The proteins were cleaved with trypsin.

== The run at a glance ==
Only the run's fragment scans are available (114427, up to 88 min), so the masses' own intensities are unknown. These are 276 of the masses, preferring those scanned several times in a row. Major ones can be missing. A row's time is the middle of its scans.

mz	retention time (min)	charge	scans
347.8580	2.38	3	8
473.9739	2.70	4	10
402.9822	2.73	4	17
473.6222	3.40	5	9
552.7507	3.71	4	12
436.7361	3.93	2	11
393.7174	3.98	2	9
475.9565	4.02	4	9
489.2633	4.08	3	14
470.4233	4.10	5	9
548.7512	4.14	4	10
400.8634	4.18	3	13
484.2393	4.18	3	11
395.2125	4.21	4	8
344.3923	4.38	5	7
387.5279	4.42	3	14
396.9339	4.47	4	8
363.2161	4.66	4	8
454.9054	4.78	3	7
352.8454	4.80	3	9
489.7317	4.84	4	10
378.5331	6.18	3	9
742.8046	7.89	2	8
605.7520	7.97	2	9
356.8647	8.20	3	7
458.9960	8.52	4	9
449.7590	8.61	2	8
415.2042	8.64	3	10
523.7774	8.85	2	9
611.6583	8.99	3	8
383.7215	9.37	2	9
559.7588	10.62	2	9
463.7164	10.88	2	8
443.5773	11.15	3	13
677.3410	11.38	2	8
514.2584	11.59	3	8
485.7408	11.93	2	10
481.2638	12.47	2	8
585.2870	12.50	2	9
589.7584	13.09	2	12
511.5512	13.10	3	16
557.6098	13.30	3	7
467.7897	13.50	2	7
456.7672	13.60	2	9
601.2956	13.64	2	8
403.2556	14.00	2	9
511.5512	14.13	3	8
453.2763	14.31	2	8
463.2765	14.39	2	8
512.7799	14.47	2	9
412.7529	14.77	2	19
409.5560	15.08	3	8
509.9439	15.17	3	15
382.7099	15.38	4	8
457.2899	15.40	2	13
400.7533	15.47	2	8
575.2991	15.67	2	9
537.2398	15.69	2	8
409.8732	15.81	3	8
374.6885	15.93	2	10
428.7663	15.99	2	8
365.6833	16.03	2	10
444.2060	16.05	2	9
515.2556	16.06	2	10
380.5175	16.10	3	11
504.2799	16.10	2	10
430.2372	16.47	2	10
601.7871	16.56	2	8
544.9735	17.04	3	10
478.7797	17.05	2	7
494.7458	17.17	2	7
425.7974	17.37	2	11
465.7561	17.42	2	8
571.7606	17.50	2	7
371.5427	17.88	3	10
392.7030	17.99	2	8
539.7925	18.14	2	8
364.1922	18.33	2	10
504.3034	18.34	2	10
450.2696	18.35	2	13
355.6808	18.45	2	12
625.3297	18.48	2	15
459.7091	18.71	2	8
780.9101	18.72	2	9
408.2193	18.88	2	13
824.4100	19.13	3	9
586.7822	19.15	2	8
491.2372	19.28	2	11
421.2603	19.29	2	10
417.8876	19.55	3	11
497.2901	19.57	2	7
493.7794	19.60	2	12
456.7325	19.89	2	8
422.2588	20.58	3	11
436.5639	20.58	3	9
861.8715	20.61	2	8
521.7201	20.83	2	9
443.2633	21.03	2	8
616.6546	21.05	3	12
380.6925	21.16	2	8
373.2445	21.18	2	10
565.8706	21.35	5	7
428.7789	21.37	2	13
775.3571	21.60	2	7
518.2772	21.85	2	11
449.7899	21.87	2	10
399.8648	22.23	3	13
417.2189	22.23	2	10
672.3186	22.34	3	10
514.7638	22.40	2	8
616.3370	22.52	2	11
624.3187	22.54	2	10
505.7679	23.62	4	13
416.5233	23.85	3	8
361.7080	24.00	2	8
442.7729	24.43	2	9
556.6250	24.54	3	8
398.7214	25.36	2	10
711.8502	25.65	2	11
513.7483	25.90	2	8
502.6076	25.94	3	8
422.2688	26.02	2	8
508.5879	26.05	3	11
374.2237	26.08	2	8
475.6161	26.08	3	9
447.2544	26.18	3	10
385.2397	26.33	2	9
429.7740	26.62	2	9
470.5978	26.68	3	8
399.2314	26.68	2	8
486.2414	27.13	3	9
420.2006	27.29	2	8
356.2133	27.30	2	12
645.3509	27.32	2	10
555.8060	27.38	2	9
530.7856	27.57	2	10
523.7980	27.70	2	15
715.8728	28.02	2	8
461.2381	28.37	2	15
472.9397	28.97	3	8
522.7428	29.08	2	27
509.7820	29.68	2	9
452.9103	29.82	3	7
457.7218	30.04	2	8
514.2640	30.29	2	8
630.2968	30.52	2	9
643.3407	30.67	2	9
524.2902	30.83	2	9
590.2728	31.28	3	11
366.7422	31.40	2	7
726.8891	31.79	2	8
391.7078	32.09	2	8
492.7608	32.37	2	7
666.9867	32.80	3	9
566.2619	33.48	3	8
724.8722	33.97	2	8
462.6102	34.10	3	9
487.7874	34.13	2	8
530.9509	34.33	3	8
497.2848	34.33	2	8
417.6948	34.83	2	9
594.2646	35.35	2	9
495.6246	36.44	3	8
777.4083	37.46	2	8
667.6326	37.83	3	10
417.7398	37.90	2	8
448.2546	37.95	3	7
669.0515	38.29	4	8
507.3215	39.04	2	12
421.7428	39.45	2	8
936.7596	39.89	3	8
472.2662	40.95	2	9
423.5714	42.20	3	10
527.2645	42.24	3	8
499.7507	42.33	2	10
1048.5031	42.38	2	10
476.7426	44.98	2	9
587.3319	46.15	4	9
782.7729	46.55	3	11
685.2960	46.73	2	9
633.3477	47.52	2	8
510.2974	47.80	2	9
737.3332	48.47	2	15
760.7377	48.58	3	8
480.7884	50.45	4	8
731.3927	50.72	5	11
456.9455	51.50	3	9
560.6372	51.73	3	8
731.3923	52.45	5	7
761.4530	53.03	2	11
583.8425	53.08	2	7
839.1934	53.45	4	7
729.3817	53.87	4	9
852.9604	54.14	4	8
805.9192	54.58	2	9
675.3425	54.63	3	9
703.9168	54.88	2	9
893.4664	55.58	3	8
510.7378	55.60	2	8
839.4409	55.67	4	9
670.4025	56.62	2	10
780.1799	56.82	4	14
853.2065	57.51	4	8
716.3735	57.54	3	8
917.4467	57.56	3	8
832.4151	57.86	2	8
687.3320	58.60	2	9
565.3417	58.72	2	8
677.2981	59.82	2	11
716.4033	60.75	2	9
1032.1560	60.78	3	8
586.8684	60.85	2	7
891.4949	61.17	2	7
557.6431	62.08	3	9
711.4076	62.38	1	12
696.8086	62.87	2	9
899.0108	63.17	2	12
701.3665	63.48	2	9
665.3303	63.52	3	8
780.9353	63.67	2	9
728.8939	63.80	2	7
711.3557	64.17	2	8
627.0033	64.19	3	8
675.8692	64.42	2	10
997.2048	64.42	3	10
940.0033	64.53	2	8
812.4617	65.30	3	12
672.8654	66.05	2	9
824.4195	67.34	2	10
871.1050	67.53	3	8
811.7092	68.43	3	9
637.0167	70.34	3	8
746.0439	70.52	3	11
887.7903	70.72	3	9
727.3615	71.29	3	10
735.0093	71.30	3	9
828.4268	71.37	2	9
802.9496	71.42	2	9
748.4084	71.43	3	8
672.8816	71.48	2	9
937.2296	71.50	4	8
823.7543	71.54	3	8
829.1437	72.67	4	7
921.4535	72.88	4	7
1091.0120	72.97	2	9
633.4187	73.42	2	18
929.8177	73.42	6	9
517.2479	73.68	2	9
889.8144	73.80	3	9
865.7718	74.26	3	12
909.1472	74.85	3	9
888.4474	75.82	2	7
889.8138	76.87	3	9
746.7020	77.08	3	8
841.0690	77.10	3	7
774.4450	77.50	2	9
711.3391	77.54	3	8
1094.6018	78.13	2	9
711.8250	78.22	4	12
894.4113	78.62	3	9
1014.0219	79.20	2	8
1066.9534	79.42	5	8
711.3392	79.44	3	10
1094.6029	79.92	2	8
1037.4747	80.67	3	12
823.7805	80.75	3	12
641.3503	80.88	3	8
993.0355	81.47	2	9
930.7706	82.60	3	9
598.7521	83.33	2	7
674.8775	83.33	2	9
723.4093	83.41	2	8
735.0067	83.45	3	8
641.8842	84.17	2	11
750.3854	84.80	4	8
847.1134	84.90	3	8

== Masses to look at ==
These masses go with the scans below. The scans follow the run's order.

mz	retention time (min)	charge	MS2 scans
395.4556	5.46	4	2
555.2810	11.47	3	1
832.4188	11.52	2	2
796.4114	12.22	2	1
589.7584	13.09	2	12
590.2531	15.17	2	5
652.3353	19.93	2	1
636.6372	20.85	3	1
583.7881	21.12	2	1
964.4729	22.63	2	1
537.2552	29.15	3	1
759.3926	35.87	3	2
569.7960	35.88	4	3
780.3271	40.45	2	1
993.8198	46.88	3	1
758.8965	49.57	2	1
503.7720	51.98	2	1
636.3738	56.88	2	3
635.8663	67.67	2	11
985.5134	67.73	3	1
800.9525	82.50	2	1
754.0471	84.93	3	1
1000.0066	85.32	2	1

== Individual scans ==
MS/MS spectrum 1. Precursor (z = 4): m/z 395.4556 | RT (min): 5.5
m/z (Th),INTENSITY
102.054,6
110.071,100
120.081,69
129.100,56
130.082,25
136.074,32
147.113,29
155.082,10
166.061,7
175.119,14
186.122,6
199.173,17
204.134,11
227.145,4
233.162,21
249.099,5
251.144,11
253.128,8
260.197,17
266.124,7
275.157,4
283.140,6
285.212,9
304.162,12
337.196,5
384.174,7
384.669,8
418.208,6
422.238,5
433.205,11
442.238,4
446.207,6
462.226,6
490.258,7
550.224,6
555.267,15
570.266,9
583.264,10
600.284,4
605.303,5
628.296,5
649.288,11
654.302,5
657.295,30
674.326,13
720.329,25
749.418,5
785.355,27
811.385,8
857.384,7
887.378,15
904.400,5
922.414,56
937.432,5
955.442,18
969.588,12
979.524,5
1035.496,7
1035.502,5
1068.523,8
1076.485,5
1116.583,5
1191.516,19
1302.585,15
Fragment annotation: y1 +K = 147.113, y2 +L = 260.197, y8 = 979.524, y9 +H = 1116.583, b2 +KG = 186.122, b3-NH3 = 283.140, b4-NH3 = 446.207, b5-NH3 = 583.264, b6-NH3 = 654.302, b11-NH3 = 1302.585, int(YRDD) = 550.224, H immonium = 110.071, Y immonium = 136.074
Leading candidate: KGNYHAVYRDDLK
Match probability: 99%
Lower-ranked matches: none close

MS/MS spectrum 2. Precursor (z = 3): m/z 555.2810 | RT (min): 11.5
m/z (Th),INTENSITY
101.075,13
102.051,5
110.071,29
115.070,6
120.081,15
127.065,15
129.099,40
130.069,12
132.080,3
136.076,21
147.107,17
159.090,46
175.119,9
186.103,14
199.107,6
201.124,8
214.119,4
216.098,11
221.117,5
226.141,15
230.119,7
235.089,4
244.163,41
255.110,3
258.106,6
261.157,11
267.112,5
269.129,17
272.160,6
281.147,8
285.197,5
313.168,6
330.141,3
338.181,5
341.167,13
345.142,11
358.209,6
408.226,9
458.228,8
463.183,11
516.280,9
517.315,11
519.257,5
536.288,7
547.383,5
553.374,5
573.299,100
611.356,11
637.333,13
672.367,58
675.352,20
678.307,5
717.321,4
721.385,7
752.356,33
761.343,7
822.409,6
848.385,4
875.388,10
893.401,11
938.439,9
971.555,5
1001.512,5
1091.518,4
Fragment annotation: y2 +PK = 244.163, y3 +N = 358.209, y5 +GT = 516.280, y6 +G = 573.299, y7 +V = 672.367, b2 +IS = 201.124, b4 +QE = 458.228, b6 +YG = 678.307, b8 +TN = 893.401, b10 +VV = 1091.518, b7-H2O = 761.343, b8-H2O = 875.388, int(VGG) = 214.119, int(GGT) = 216.098, int(GGTN) = 330.141, int(SQE) = 345.142, Y immonium = 136.076
Leading candidate: ISQEYGTNVVGGTNPK
Match probability: 99%
Lower-ranked matches: none close

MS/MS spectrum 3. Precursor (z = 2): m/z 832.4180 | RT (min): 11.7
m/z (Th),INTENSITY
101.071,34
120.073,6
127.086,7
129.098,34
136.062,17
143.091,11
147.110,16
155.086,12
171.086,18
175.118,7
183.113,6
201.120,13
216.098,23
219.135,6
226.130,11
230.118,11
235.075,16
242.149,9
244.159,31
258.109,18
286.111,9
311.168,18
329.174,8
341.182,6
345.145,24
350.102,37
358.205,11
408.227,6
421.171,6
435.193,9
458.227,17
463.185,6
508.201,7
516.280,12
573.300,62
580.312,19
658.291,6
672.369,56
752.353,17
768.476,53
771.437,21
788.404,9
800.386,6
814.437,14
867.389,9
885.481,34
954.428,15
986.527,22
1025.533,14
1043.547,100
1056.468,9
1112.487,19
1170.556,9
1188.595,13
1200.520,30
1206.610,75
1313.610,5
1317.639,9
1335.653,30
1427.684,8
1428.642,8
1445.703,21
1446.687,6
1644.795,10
The same neutral mass as scan 2, in a different charge state and at about the same time. The peaks in common include scan 2's b2, b4, y3, y5, y6 and y7.
Fragment annotation: y3 +NPK = 358.205, y5 +GT = 516.280, y6 +G = 573.300, y7 +V = 672.369, y8 +V = 771.437, y9 +N = 885.481, y10 +T = 986.527, y11 +G = 1043.547, y12 +Y = 1206.610, y13 +E = 1335.653, b2 +IS = 201.120, b4 +QE = 458.227, y3-NH3 = 341.182, y11-H2O = 1025.533, y12-H2O = 1188.595, y13-H2O = 1317.639, y14-H2O = 1445.703, y14-NH3 = 1446.687, b2-H2O = 183.113, b3-H2O = 311.168, int(SQ) = 216.098, int(QE) = 258.109, int(QEY) = 421.171, int(SQEY) = 508.201, Q immonium = 101.071
Leading candidate: ISQEYGTNVVGGTNPK
Match probability: 99%
Lower-ranked matches: none close

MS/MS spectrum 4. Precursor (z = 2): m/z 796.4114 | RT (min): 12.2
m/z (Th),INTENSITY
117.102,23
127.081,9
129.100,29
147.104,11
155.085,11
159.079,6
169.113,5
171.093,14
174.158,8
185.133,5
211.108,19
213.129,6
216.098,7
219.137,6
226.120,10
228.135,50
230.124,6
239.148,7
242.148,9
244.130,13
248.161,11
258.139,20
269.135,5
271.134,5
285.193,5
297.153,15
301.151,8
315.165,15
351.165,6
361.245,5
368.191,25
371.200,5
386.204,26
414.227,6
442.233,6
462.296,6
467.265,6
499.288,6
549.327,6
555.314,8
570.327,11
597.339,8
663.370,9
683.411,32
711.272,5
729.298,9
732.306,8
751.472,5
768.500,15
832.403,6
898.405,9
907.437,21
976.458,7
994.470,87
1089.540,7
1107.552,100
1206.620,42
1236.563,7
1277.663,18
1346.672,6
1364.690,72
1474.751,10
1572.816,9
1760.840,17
Fragment annotation: y2 +TK = 248.161, y3 +I = 361.245, y4 +T = 462.296, y5 +S = 549.327, y6 +N = 663.370, y8 +DE = 907.437, y9 +S = 994.470, y10 +I = 1107.552, y11 +V = 1206.620, y12 +A = 1277.663, y13 +S = 1364.690, b2 +VQ = 228.135, b3 +S = 315.165, b4 +A = 386.204, y9-H2O = 976.458, y10-H2O = 1089.540, y13-H2O = 1346.672, y14-H2O = 1474.751, b2-NH3 = 211.108, b3-H2O = 297.153, b4-H2O = 368.191, b5-H2O = 467.265, int(SA) = 159.079, int(QS) = 216.098
Leading candidate: VQSAVISDENSTITK
Match probability: 99%
Lower-ranked matches: none close

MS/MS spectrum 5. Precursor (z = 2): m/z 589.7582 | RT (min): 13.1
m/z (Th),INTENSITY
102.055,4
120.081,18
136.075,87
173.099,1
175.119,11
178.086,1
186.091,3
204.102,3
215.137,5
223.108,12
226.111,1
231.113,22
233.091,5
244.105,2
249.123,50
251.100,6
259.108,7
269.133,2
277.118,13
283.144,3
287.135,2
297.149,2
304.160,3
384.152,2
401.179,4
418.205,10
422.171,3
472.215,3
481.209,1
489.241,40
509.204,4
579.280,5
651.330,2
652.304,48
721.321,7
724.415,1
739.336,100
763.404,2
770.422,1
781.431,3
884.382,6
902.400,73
Fragment annotation: y1 +R = 175.119, y2 +E = 304.160, y3 +N = 418.205, y4 +A = 489.241, y5 +Y = 652.304, y6 +S = 739.336, y7 +Y = 902.400, b2 +EF = 277.118, y2-NH3 = 287.135, y3-NH3 = 401.179, y4-NH3 = 472.215, y6-H2O = 721.321, y7-H2O = 884.382, b2-H2O = 259.108, b3-H2O = 422.171, b4-H2O = 509.204, a1 = 102.055, a2 = 249.123, int(YS-CO) = 223.108, int(YS-H2O) = 233.091, int(YS) = 251.100, F immonium = 120.081, Y immonium = 136.075
Leading candidate: EFYSYANER
Match probability: 99%
Lower-ranked matches: none close

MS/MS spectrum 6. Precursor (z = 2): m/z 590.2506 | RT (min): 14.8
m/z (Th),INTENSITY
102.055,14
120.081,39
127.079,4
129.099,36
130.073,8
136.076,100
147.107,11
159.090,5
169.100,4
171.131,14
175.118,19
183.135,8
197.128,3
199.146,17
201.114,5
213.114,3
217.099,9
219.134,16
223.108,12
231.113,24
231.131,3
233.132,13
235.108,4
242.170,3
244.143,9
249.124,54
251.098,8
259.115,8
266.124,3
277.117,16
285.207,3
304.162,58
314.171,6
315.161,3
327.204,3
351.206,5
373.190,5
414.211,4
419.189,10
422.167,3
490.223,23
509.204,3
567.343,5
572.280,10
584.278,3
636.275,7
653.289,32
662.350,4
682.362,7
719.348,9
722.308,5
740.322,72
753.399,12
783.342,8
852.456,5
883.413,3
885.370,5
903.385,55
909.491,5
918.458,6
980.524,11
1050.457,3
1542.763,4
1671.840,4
Against scan 5, this peptide measures about 0.98 Da heavier. Recurring here: scan 5's b2, y1 and y2. Shifted by that mass: scan 5's y3 to 419.189, y4 to 490.223, y5 to 653.289, y6 to 740.322, y7 to 903.385.
Fragment annotation: y1 +R = 175.118, y2 +E = 304.162, y3 +N(deam) = 419.189, y4 +A = 490.223, y5 +Y = 653.289, y6 +S = 740.322, y7 +Y = 903.385, y8 +F = 1050.457, b2 +EF = 277.117, y6-H2O = 722.308, y7-H2O = 885.370, b3-H2O = 422.167, b4-H2O = 509.204, a1 = 102.055, a2 = 249.124, int(YA) = 235.108, F immonium = 120.081, Y immonium = 136.076
Leading candidate: EFYSYAN(deam)ER
Match probability: 99%
Lower-ranked matches: none close

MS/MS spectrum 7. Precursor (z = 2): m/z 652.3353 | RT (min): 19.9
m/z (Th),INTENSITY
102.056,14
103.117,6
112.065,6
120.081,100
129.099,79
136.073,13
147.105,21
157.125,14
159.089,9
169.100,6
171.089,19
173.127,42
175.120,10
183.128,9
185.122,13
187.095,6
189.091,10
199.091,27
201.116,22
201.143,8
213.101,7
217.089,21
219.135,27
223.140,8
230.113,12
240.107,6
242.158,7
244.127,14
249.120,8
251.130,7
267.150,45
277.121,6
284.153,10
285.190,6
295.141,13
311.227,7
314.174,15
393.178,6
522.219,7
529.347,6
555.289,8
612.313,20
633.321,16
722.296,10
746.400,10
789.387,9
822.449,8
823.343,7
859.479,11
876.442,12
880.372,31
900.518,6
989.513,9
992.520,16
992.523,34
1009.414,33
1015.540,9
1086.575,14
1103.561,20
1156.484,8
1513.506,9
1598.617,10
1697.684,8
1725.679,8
Fragment annotation: y1 +R = 175.120, y4 +IIQ = 529.347, y7 +EEI = 900.518, y8 +D = 1015.540, y9 +A = 1086.575, E immonium = 102.056
Leading candidate: SEADEEIIIQR via the M+1 peak
Match probability: 80%
Lower-ranked matches: none close

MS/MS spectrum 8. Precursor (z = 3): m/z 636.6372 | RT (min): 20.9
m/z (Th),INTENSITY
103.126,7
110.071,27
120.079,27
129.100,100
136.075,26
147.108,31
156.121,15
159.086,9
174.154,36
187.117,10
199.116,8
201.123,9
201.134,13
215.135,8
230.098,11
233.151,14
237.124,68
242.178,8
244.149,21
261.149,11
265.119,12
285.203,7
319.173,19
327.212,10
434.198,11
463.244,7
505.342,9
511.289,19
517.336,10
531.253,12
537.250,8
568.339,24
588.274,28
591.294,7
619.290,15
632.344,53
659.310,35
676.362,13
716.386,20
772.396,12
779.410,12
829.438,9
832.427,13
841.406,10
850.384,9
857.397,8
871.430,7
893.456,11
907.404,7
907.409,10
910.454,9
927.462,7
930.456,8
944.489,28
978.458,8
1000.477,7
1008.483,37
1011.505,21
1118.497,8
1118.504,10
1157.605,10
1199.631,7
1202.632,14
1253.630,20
Fragment annotation: y3 +GSR = 319.173, y4 +D = 434.198, y5 +P = 531.253, y6 +G = 588.274, y7 +A = 659.310, y8 +L = 772.396, y10 +GT = 930.456, b8 = 850.384, b9 +G = 907.404, b12-H2O = 1118.504, a2 = 201.123, H immonium = 110.071
Leading candidate: EVHGGSPWGAGTLAGPDGSR
Match probability: 90%
Lower-ranked matches: none close

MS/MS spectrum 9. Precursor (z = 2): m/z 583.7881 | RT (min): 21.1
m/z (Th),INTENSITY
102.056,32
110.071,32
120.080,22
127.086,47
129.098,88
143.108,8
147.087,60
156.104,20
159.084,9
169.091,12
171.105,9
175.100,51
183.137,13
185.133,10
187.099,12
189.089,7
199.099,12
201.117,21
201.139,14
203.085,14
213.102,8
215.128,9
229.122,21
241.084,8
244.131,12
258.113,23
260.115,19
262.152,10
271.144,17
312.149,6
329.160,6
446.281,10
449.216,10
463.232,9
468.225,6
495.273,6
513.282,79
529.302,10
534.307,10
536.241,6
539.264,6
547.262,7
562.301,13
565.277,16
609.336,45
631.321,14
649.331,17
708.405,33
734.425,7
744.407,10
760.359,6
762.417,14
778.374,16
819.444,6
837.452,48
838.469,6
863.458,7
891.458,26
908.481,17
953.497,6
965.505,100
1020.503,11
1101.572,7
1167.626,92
Fragment annotation: b4 = 463.232, b5 +V = 562.301, b6 +S = 649.331, b7 +L = 762.417, b8 +E = 891.458, b9 +E = 1020.503, b10++ +G = 539.264, y3-H2O = 258.113, b6-H2O = 631.321, b7-H2O = 744.407, a5 = 534.307, a7 = 734.425, E immonium = 102.056, H immonium = 110.071
Leading candidate: LPDHVSLEEGA
Match probability: 90%
Lower-ranked matches: none close

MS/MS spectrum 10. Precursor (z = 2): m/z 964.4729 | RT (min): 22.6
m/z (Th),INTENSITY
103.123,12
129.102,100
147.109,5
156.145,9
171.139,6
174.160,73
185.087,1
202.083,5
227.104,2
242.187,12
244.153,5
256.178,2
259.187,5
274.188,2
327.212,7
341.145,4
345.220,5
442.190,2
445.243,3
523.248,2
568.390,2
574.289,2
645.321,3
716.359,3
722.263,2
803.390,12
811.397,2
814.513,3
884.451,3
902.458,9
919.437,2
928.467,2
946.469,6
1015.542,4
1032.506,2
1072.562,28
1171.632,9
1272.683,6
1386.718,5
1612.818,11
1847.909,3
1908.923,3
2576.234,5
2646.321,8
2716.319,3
Fragment annotation: y4 = 445.243, y5 +E = 574.289, y6 +A = 645.321, y7 +A = 716.359, y8 +S = 803.390, y9 +V = 902.458, y10 +L = 1015.542, y11 +G = 1072.562, y12 +V = 1171.632, y13 +T = 1272.683, y14 +N = 1386.718, y16 +PE = 1612.818, b2 +NS = 202.083, y1-H2O = 129.102, y9-H2O = 884.451, int(NPE) = 341.145, int(PENT) = 442.190
Leading candidate: NSNPENTVGLVSAAESNPK
Match probability: 99%
Lower-ranked matches: none close

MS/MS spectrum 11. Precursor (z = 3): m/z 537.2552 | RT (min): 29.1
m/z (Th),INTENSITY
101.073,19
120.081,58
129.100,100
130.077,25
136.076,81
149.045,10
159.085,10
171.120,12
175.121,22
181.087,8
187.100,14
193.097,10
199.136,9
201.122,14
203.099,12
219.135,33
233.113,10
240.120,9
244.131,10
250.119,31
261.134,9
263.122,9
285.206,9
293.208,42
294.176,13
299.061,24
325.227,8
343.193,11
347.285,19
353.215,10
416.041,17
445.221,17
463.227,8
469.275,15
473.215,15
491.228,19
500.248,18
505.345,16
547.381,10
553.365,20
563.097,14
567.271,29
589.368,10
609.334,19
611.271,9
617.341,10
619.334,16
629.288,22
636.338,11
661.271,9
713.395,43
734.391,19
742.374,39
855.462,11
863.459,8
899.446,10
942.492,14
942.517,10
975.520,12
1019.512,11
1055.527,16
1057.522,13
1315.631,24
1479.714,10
Fragment annotation: y4 = 500.248, y5 +E = 629.288, y6 +I = 742.374, y7 +I = 855.462, y8 +S = 942.492, y9 +D = 1057.522, y5-H2O = 611.271, y11-NH3 = 1315.631, a2 = 250.119, Q immonium = 101.073, F immonium = 120.081, Y immonium = 136.076
Leading candidate: NYQFDSIIEHSEK
Match probability: 90%
Lower-ranked matches: NYQFDSLIEHSEK (confidence 10%)
Leucine and isoleucine cannot be told apart here.

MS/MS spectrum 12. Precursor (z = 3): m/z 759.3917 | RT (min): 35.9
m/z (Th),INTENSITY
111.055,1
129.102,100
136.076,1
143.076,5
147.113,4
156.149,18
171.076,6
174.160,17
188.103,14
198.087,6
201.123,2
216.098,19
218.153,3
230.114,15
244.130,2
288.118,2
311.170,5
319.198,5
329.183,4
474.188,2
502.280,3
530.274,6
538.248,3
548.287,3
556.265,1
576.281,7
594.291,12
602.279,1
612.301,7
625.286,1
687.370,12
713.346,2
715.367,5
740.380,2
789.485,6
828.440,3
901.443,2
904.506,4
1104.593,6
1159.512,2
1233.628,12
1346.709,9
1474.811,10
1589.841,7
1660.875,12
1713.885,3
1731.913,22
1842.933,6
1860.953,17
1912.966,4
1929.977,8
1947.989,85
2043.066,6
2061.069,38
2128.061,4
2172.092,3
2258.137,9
Fragment annotation: y1 +K = 147.113, y2 +A = 218.153, y3 +T = 319.198, y7 = 789.485, y8 +D = 904.506, y10 +EA = 1104.593, y11 +E = 1233.628, y12 +I = 1346.709, y13 +K = 1474.811, y14 +D = 1589.841, y15 +A = 1660.875, y16 +A = 1731.913, y17 +E = 1860.953, y18 +S = 1947.989, y19 +L = 2061.069, b2 +NT = 216.098, b3 +L = 329.183, y1-H2O = 129.102, y2-NH3 = 201.123, y16-H2O = 1713.885, y17-H2O = 1842.933, y18-H2O = 1929.977, y19-H2O = 2043.066, b2-H2O = 198.087, b3-H2O = 311.170, a2 = 188.103, int(QT) = 230.114, int(DK) = 244.130, int(SEA) = 288.118
Leading candidate: NTLSEAADKIEEADKQTLTAK
Match probability: 99%
Lower-ranked matches: none close

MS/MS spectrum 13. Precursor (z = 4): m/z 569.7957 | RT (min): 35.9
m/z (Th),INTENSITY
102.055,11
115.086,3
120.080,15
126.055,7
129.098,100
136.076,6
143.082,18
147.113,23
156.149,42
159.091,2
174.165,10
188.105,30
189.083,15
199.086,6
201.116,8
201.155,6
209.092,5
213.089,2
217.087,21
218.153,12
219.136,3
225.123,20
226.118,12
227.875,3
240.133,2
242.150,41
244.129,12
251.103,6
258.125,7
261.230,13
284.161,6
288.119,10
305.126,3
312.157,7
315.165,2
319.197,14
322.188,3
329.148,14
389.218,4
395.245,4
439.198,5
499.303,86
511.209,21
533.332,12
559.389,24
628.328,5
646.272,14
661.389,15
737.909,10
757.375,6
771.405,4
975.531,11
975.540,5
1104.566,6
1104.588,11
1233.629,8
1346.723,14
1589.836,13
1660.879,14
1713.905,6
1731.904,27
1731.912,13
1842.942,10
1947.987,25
The same neutral mass as scan 12, at another charge and at about the same time. Recurring here: scan 12's y3, y10, y11, y12, y14, y15, y16 and y18.
Fragment annotation: y1 +K = 147.113, y2 +A = 218.153, y3 +T = 319.197, y5 +TL = 533.332, y6 +Q = 661.389, y7++ +K = 395.245, y9 +AD = 975.540, y10 +E = 1104.588, y11 +E = 1233.629, y12 +I = 1346.723, y13++ +K = 737.909, y14 +D = 1589.836, y15 +A = 1660.879, y16 +A = 1731.912, y18 +SE = 1947.987, y6-H2O++ = 322.188, y16-H2O = 1713.905, y17-H2O = 1842.942, b3-NH3 = 312.157, a2 = 188.105, int(SEA) = 288.119, int(ADK) = 315.165, E immonium = 102.055
Leading candidate: NTLSEAADKIEEADKQTLTAK
Match probability: 99%
Lower-ranked matches: none close

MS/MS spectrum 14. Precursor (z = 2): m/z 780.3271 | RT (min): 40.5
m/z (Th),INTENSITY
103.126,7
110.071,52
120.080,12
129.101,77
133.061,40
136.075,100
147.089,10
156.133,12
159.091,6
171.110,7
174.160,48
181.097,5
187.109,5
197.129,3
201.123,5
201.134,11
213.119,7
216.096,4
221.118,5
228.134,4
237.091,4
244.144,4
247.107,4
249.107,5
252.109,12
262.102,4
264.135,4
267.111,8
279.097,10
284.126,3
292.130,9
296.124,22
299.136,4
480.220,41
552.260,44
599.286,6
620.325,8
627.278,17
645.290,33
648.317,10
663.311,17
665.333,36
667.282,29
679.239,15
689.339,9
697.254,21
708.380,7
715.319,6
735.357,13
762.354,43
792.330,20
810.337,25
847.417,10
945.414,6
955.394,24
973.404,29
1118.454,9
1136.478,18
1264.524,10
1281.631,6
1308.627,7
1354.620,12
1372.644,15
Fragment annotation: -
Leading candidate: unidentified

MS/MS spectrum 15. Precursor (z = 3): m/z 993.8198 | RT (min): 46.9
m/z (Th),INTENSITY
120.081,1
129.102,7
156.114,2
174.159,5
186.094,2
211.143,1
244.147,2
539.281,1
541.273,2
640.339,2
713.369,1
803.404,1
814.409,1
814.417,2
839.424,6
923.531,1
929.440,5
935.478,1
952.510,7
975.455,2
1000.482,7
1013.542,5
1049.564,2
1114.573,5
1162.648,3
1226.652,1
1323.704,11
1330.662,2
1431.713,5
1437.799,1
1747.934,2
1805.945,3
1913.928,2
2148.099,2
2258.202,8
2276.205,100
Fragment annotation: -
Leading candidate: unknown

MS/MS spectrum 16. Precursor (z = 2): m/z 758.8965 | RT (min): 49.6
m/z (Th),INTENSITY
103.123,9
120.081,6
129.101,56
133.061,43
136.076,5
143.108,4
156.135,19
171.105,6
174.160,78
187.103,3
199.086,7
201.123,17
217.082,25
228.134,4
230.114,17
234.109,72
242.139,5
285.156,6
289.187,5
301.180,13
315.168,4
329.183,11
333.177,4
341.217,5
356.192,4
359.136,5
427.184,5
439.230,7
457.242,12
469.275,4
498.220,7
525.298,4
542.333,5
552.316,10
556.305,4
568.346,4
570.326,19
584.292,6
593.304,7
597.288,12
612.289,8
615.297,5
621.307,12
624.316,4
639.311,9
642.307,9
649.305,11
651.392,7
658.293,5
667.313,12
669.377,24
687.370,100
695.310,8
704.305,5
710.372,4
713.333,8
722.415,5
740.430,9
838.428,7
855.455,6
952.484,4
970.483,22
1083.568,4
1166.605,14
Fragment annotation: y1 +N = 133.061, y2 +T = 234.109, y3 +V = 333.177, b3 +TAG = 230.114, b4 +V = 329.183, b5 +Q = 457.242, b6 +I = 570.326, b8 +VA = 740.430, b9 +D = 855.455, b10 +D = 970.483, b11 +L = 1083.568, y2-NH3 = 217.082, y3-H2O = 315.168, b5-H2O = 439.230, b6-H2O = 552.316, b8-H2O = 722.415, b9-NH3 = 838.428, b12-H2O = 1166.605, a6 = 542.333, int(AGV) = 228.134, int(GVQ) = 285.156, int(VQI) = 341.217, int(AGVQ) = 356.192
Leading candidate: TAGVQIVADDLTVTN
Match probability: 99%
Lower-ranked matches: none close

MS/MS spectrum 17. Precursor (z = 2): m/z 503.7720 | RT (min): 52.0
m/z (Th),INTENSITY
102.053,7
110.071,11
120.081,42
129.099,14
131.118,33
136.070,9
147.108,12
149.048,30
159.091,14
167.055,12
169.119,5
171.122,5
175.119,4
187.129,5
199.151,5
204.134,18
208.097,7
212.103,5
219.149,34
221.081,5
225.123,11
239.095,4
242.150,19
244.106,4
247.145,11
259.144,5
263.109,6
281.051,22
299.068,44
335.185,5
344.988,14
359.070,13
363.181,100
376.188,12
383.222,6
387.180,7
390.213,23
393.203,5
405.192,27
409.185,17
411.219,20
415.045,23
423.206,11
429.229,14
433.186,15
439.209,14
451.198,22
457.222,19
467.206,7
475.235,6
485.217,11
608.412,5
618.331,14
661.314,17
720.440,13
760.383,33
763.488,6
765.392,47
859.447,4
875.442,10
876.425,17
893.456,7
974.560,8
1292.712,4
Fragment annotation: y2 +GK = 204.134, y3 +W = 390.213, y5 +DL = 618.331, y6 +F = 765.392, y7 +Q = 893.456, b2 +LQ = 242.150, y7-H2O = 875.442, y7-NH3 = 876.425, b2-NH3 = 225.123, int(FDL) = 376.188, F immonium = 120.081, W immonium = 159.091
Leading candidate: LQFDLWGK
Match probability: 98%
Lower-ranked matches: none close

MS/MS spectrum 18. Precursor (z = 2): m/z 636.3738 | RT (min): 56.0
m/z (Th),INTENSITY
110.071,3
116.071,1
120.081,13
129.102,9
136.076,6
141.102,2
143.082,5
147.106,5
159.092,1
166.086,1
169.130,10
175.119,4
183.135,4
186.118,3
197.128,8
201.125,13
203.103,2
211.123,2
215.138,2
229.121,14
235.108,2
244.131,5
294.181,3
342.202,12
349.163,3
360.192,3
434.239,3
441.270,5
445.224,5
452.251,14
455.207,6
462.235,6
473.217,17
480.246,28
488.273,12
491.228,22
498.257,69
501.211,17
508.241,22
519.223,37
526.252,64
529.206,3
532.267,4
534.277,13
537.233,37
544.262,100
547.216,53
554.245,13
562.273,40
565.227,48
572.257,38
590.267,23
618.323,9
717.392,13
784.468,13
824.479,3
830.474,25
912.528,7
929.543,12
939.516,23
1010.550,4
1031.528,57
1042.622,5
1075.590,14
Fragment annotation: y1 +R = 175.119, y5 = 618.323, y6 +V = 717.392, y7 +I = 830.474, y8 +V = 929.543, y9 +L = 1042.622, b2 +DI = 229.121, b3 +L = 342.202, b4 +V = 441.270, y8-NH3 = 912.528, a2 = 201.125
Leading candidate: DILVIVSQVER via the M+1 peak
Match probability: 80%
Lower-ranked matches: none close

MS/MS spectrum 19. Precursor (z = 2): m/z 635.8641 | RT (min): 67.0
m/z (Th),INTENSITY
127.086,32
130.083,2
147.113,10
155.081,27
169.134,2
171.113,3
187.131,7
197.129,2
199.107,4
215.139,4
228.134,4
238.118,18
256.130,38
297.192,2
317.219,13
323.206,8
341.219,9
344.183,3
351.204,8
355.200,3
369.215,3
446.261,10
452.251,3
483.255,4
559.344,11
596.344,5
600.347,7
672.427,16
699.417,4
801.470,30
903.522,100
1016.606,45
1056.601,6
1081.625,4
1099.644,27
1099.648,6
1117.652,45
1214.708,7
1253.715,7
Fragment annotation: y1 +K = 147.113, y3 +GL = 317.219, y4 +E = 446.261, y5 +L = 559.344, y6 +I = 672.427, y7 +E = 801.470, b2 +GP = 155.081, b3 +T = 256.130, b4 +L = 369.215, b3-H2O = 238.118, b4-H2O = 351.204, b5-H2O = 452.251, a2 = 127.086, a3 = 228.134, a4 = 341.219, int(GL) = 171.113, int(TL-H2O) = 197.129, int(PT) = 199.107, int(TL) = 215.139, int(LTE) = 344.183
Leading candidate: GPTLTEILEGLK
Match probability: 50%
Lower-ranked matches: GPTLTELLEGLK (confidence 50%)
Leucine and isoleucine cannot be told apart here.

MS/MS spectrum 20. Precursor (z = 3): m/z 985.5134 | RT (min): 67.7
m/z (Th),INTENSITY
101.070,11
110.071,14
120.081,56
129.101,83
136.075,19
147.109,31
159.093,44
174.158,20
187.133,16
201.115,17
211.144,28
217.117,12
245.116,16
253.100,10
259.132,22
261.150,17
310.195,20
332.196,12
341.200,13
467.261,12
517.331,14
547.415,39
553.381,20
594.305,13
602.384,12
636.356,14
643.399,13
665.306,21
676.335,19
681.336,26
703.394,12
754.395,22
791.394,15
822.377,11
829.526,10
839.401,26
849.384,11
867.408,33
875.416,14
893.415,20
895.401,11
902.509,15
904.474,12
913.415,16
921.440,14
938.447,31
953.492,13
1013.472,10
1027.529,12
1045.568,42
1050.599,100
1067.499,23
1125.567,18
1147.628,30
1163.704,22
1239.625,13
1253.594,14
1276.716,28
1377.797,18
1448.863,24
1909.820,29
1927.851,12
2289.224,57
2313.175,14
Fragment annotation: y6 = 703.394, y9 +PLH = 1050.599, y12 +TII = 1377.797, y13 +A = 1448.863, y21 = 2289.224, b3 +LAF = 332.196, b5 +WM(ox) = 665.306, y1-H2O = 129.101, H immonium = 110.071, F immonium = 120.081, W immonium = 159.093
Leading candidate: LAFWM(ox)PTANDENVATIIPLHSNLELK via the M+1 peak
Match probability: 55%
Lower-ranked matches: LAFW(ox)MPTANDENVATIIPLHSNLELK via the M+1 peak (confidence 5%)
Localization is not certain.

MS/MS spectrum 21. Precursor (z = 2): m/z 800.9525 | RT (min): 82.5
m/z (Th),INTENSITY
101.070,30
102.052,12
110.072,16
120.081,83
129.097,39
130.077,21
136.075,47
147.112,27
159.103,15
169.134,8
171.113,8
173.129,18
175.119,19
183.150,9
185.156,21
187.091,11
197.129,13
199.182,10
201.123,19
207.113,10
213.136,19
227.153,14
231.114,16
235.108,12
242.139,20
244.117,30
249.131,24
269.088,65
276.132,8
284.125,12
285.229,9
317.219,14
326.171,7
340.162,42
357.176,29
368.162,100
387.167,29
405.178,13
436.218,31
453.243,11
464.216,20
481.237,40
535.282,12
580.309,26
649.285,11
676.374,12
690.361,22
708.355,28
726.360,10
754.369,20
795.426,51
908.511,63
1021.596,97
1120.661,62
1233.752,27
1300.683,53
Fragment annotation: y1 +K = 147.112, y3 +GI = 317.219, y7 = 795.426, y8 +L = 908.511, y9 +I = 1021.596, y10 +V = 1120.661, y11 +L = 1233.752, b3 +D(-h2o)GN = 269.088, b4 +V = 368.162, b5 +L = 481.237, b6 +V = 580.309, b5-NH3 = 464.216, b7-NH3 = 676.374, a4 = 340.162, a5 = 453.243, int(GI) = 171.113, Y immonium = 136.075
Leading candidate: D(-h2o)GNVLVILTDVYGIK
Match probability: 85%
Lower-ranked matches: none close

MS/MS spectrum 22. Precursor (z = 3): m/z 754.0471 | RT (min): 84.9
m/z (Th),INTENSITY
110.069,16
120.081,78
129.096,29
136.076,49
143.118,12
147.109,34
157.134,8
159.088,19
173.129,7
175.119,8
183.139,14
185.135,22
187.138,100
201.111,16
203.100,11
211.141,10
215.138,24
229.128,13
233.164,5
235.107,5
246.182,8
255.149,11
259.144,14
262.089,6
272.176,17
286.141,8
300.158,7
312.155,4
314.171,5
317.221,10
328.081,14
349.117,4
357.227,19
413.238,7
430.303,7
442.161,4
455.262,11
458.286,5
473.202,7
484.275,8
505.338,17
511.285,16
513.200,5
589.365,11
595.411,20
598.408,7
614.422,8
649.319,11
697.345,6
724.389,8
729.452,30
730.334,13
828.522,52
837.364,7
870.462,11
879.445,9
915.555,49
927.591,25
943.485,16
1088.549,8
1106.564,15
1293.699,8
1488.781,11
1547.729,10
Fragment annotation: y2 +VK = 246.182, y3 +A = 317.221, y4 +L = 430.303, y6 +AL = 614.422, y7 +D = 729.452, y8 +V = 828.522, y9 +V = 927.591, b2 +TI = 215.138, b8 = 837.364, int(VDA) = 286.141, int(DAL) = 300.158, int(VVD) = 314.171, int(SNM(ox)) = 349.117, int(DALL) = 413.238, F immonium = 120.081
Leading candidate: TIGSDSEFFSNM(ox)VVDALLAVK via the M+1 peak
Match probability: 90%
Lower-ranked matches: none close

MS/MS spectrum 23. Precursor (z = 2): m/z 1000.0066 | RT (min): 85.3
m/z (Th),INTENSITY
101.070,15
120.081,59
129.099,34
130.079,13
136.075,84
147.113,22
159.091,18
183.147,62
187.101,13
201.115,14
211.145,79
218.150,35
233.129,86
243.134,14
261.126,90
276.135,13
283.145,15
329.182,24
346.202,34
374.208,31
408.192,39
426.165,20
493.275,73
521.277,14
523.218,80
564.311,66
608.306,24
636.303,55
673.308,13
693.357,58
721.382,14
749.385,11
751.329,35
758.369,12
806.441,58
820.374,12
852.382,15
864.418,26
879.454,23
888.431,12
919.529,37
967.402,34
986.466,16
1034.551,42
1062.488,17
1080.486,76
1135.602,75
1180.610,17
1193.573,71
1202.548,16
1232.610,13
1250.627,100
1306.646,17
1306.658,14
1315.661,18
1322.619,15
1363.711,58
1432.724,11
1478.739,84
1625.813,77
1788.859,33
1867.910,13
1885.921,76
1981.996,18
Fragment annotation: y1 +K = 147.113, y2 +A = 218.150, y4 +FQ = 493.275, y5 +A = 564.311, y6 +E = 693.357, y7 +L = 806.441, y8 +I = 919.529, y9 +D = 1034.551, y10 +T = 1135.602, y11 +D = 1250.627, y12 +L = 1363.711, y13 +D = 1478.739, y14 +F = 1625.813, y15 +Y = 1788.859, y16 +P = 1885.921, b2 +IP = 211.145, b3 +Y = 374.208, b4 +F = 521.277, b5 +D = 636.303, b6 +L = 749.385, b7 +D = 864.418, b9 +TD = 1080.486, b10 +I = 1193.573, b11 +L = 1306.658, y3-NH3 = 329.182, y11-H2O = 1232.610, y16-H2O = 1867.910, b9-H2O = 1062.488, a2 = 183.147, a5 = 608.306, int(PY-CO) = 233.129, int(LE) = 243.134, int(PY) = 261.126, int(FQ) = 276.135, int(PYF) = 408.192, int(YFD) = 426.165, int(PYFD) = 523.218, int(PYFDLD) = 751.329, Q immonium = 101.070, F immonium = 120.081, Y immonium = 136.075
Leading candidate: IPYFDLDTDILEAFQAK
Match probability: 99%
Lower-ranked matches: none close

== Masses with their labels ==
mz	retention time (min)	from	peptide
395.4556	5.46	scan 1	KGNYHAVYRDDLK
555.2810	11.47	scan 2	ISQEYGTNVVGGTNPK
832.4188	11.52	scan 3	ISQEYGTNVVGGTNPK
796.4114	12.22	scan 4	VQSAVISDENSTITK
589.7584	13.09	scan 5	EFYSYANER
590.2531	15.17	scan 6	EFYSYAN(deam)ER
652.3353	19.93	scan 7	SEADEEIIIQR via the M+1 peak (uncertain)
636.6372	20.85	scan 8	EVHGGSPWGAGTLAGPDGSR
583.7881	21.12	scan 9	LPDHVSLEEGA
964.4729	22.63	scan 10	NSNPENTVGLVSAAESNPK
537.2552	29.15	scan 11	NYQFDSIIEHSEK
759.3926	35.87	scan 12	NTLSEAADKIEEADKQTLTAK
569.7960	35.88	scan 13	NTLSEAADKIEEADKQTLTAK
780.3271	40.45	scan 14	unknown
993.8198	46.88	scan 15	unknown
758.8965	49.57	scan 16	TAGVQIVADDLTVTN
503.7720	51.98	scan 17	LQFDLWGK
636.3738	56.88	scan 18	DILVIVSQVER via the M+1 peak (uncertain)
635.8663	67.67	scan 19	GPTLTEILEGLK (I or L uncertain)
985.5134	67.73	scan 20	LAFWM(ox)PTANDENVATIIPLHSNLELK via the M+1 peak (uncertain)
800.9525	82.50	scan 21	D(-h2o)GNVLVILTDVYGIK
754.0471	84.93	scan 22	TIGSDSEFFSNM(ox)VVDALLAVK via the M+1 peak
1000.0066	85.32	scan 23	IPYFDLDTDILEAFQAK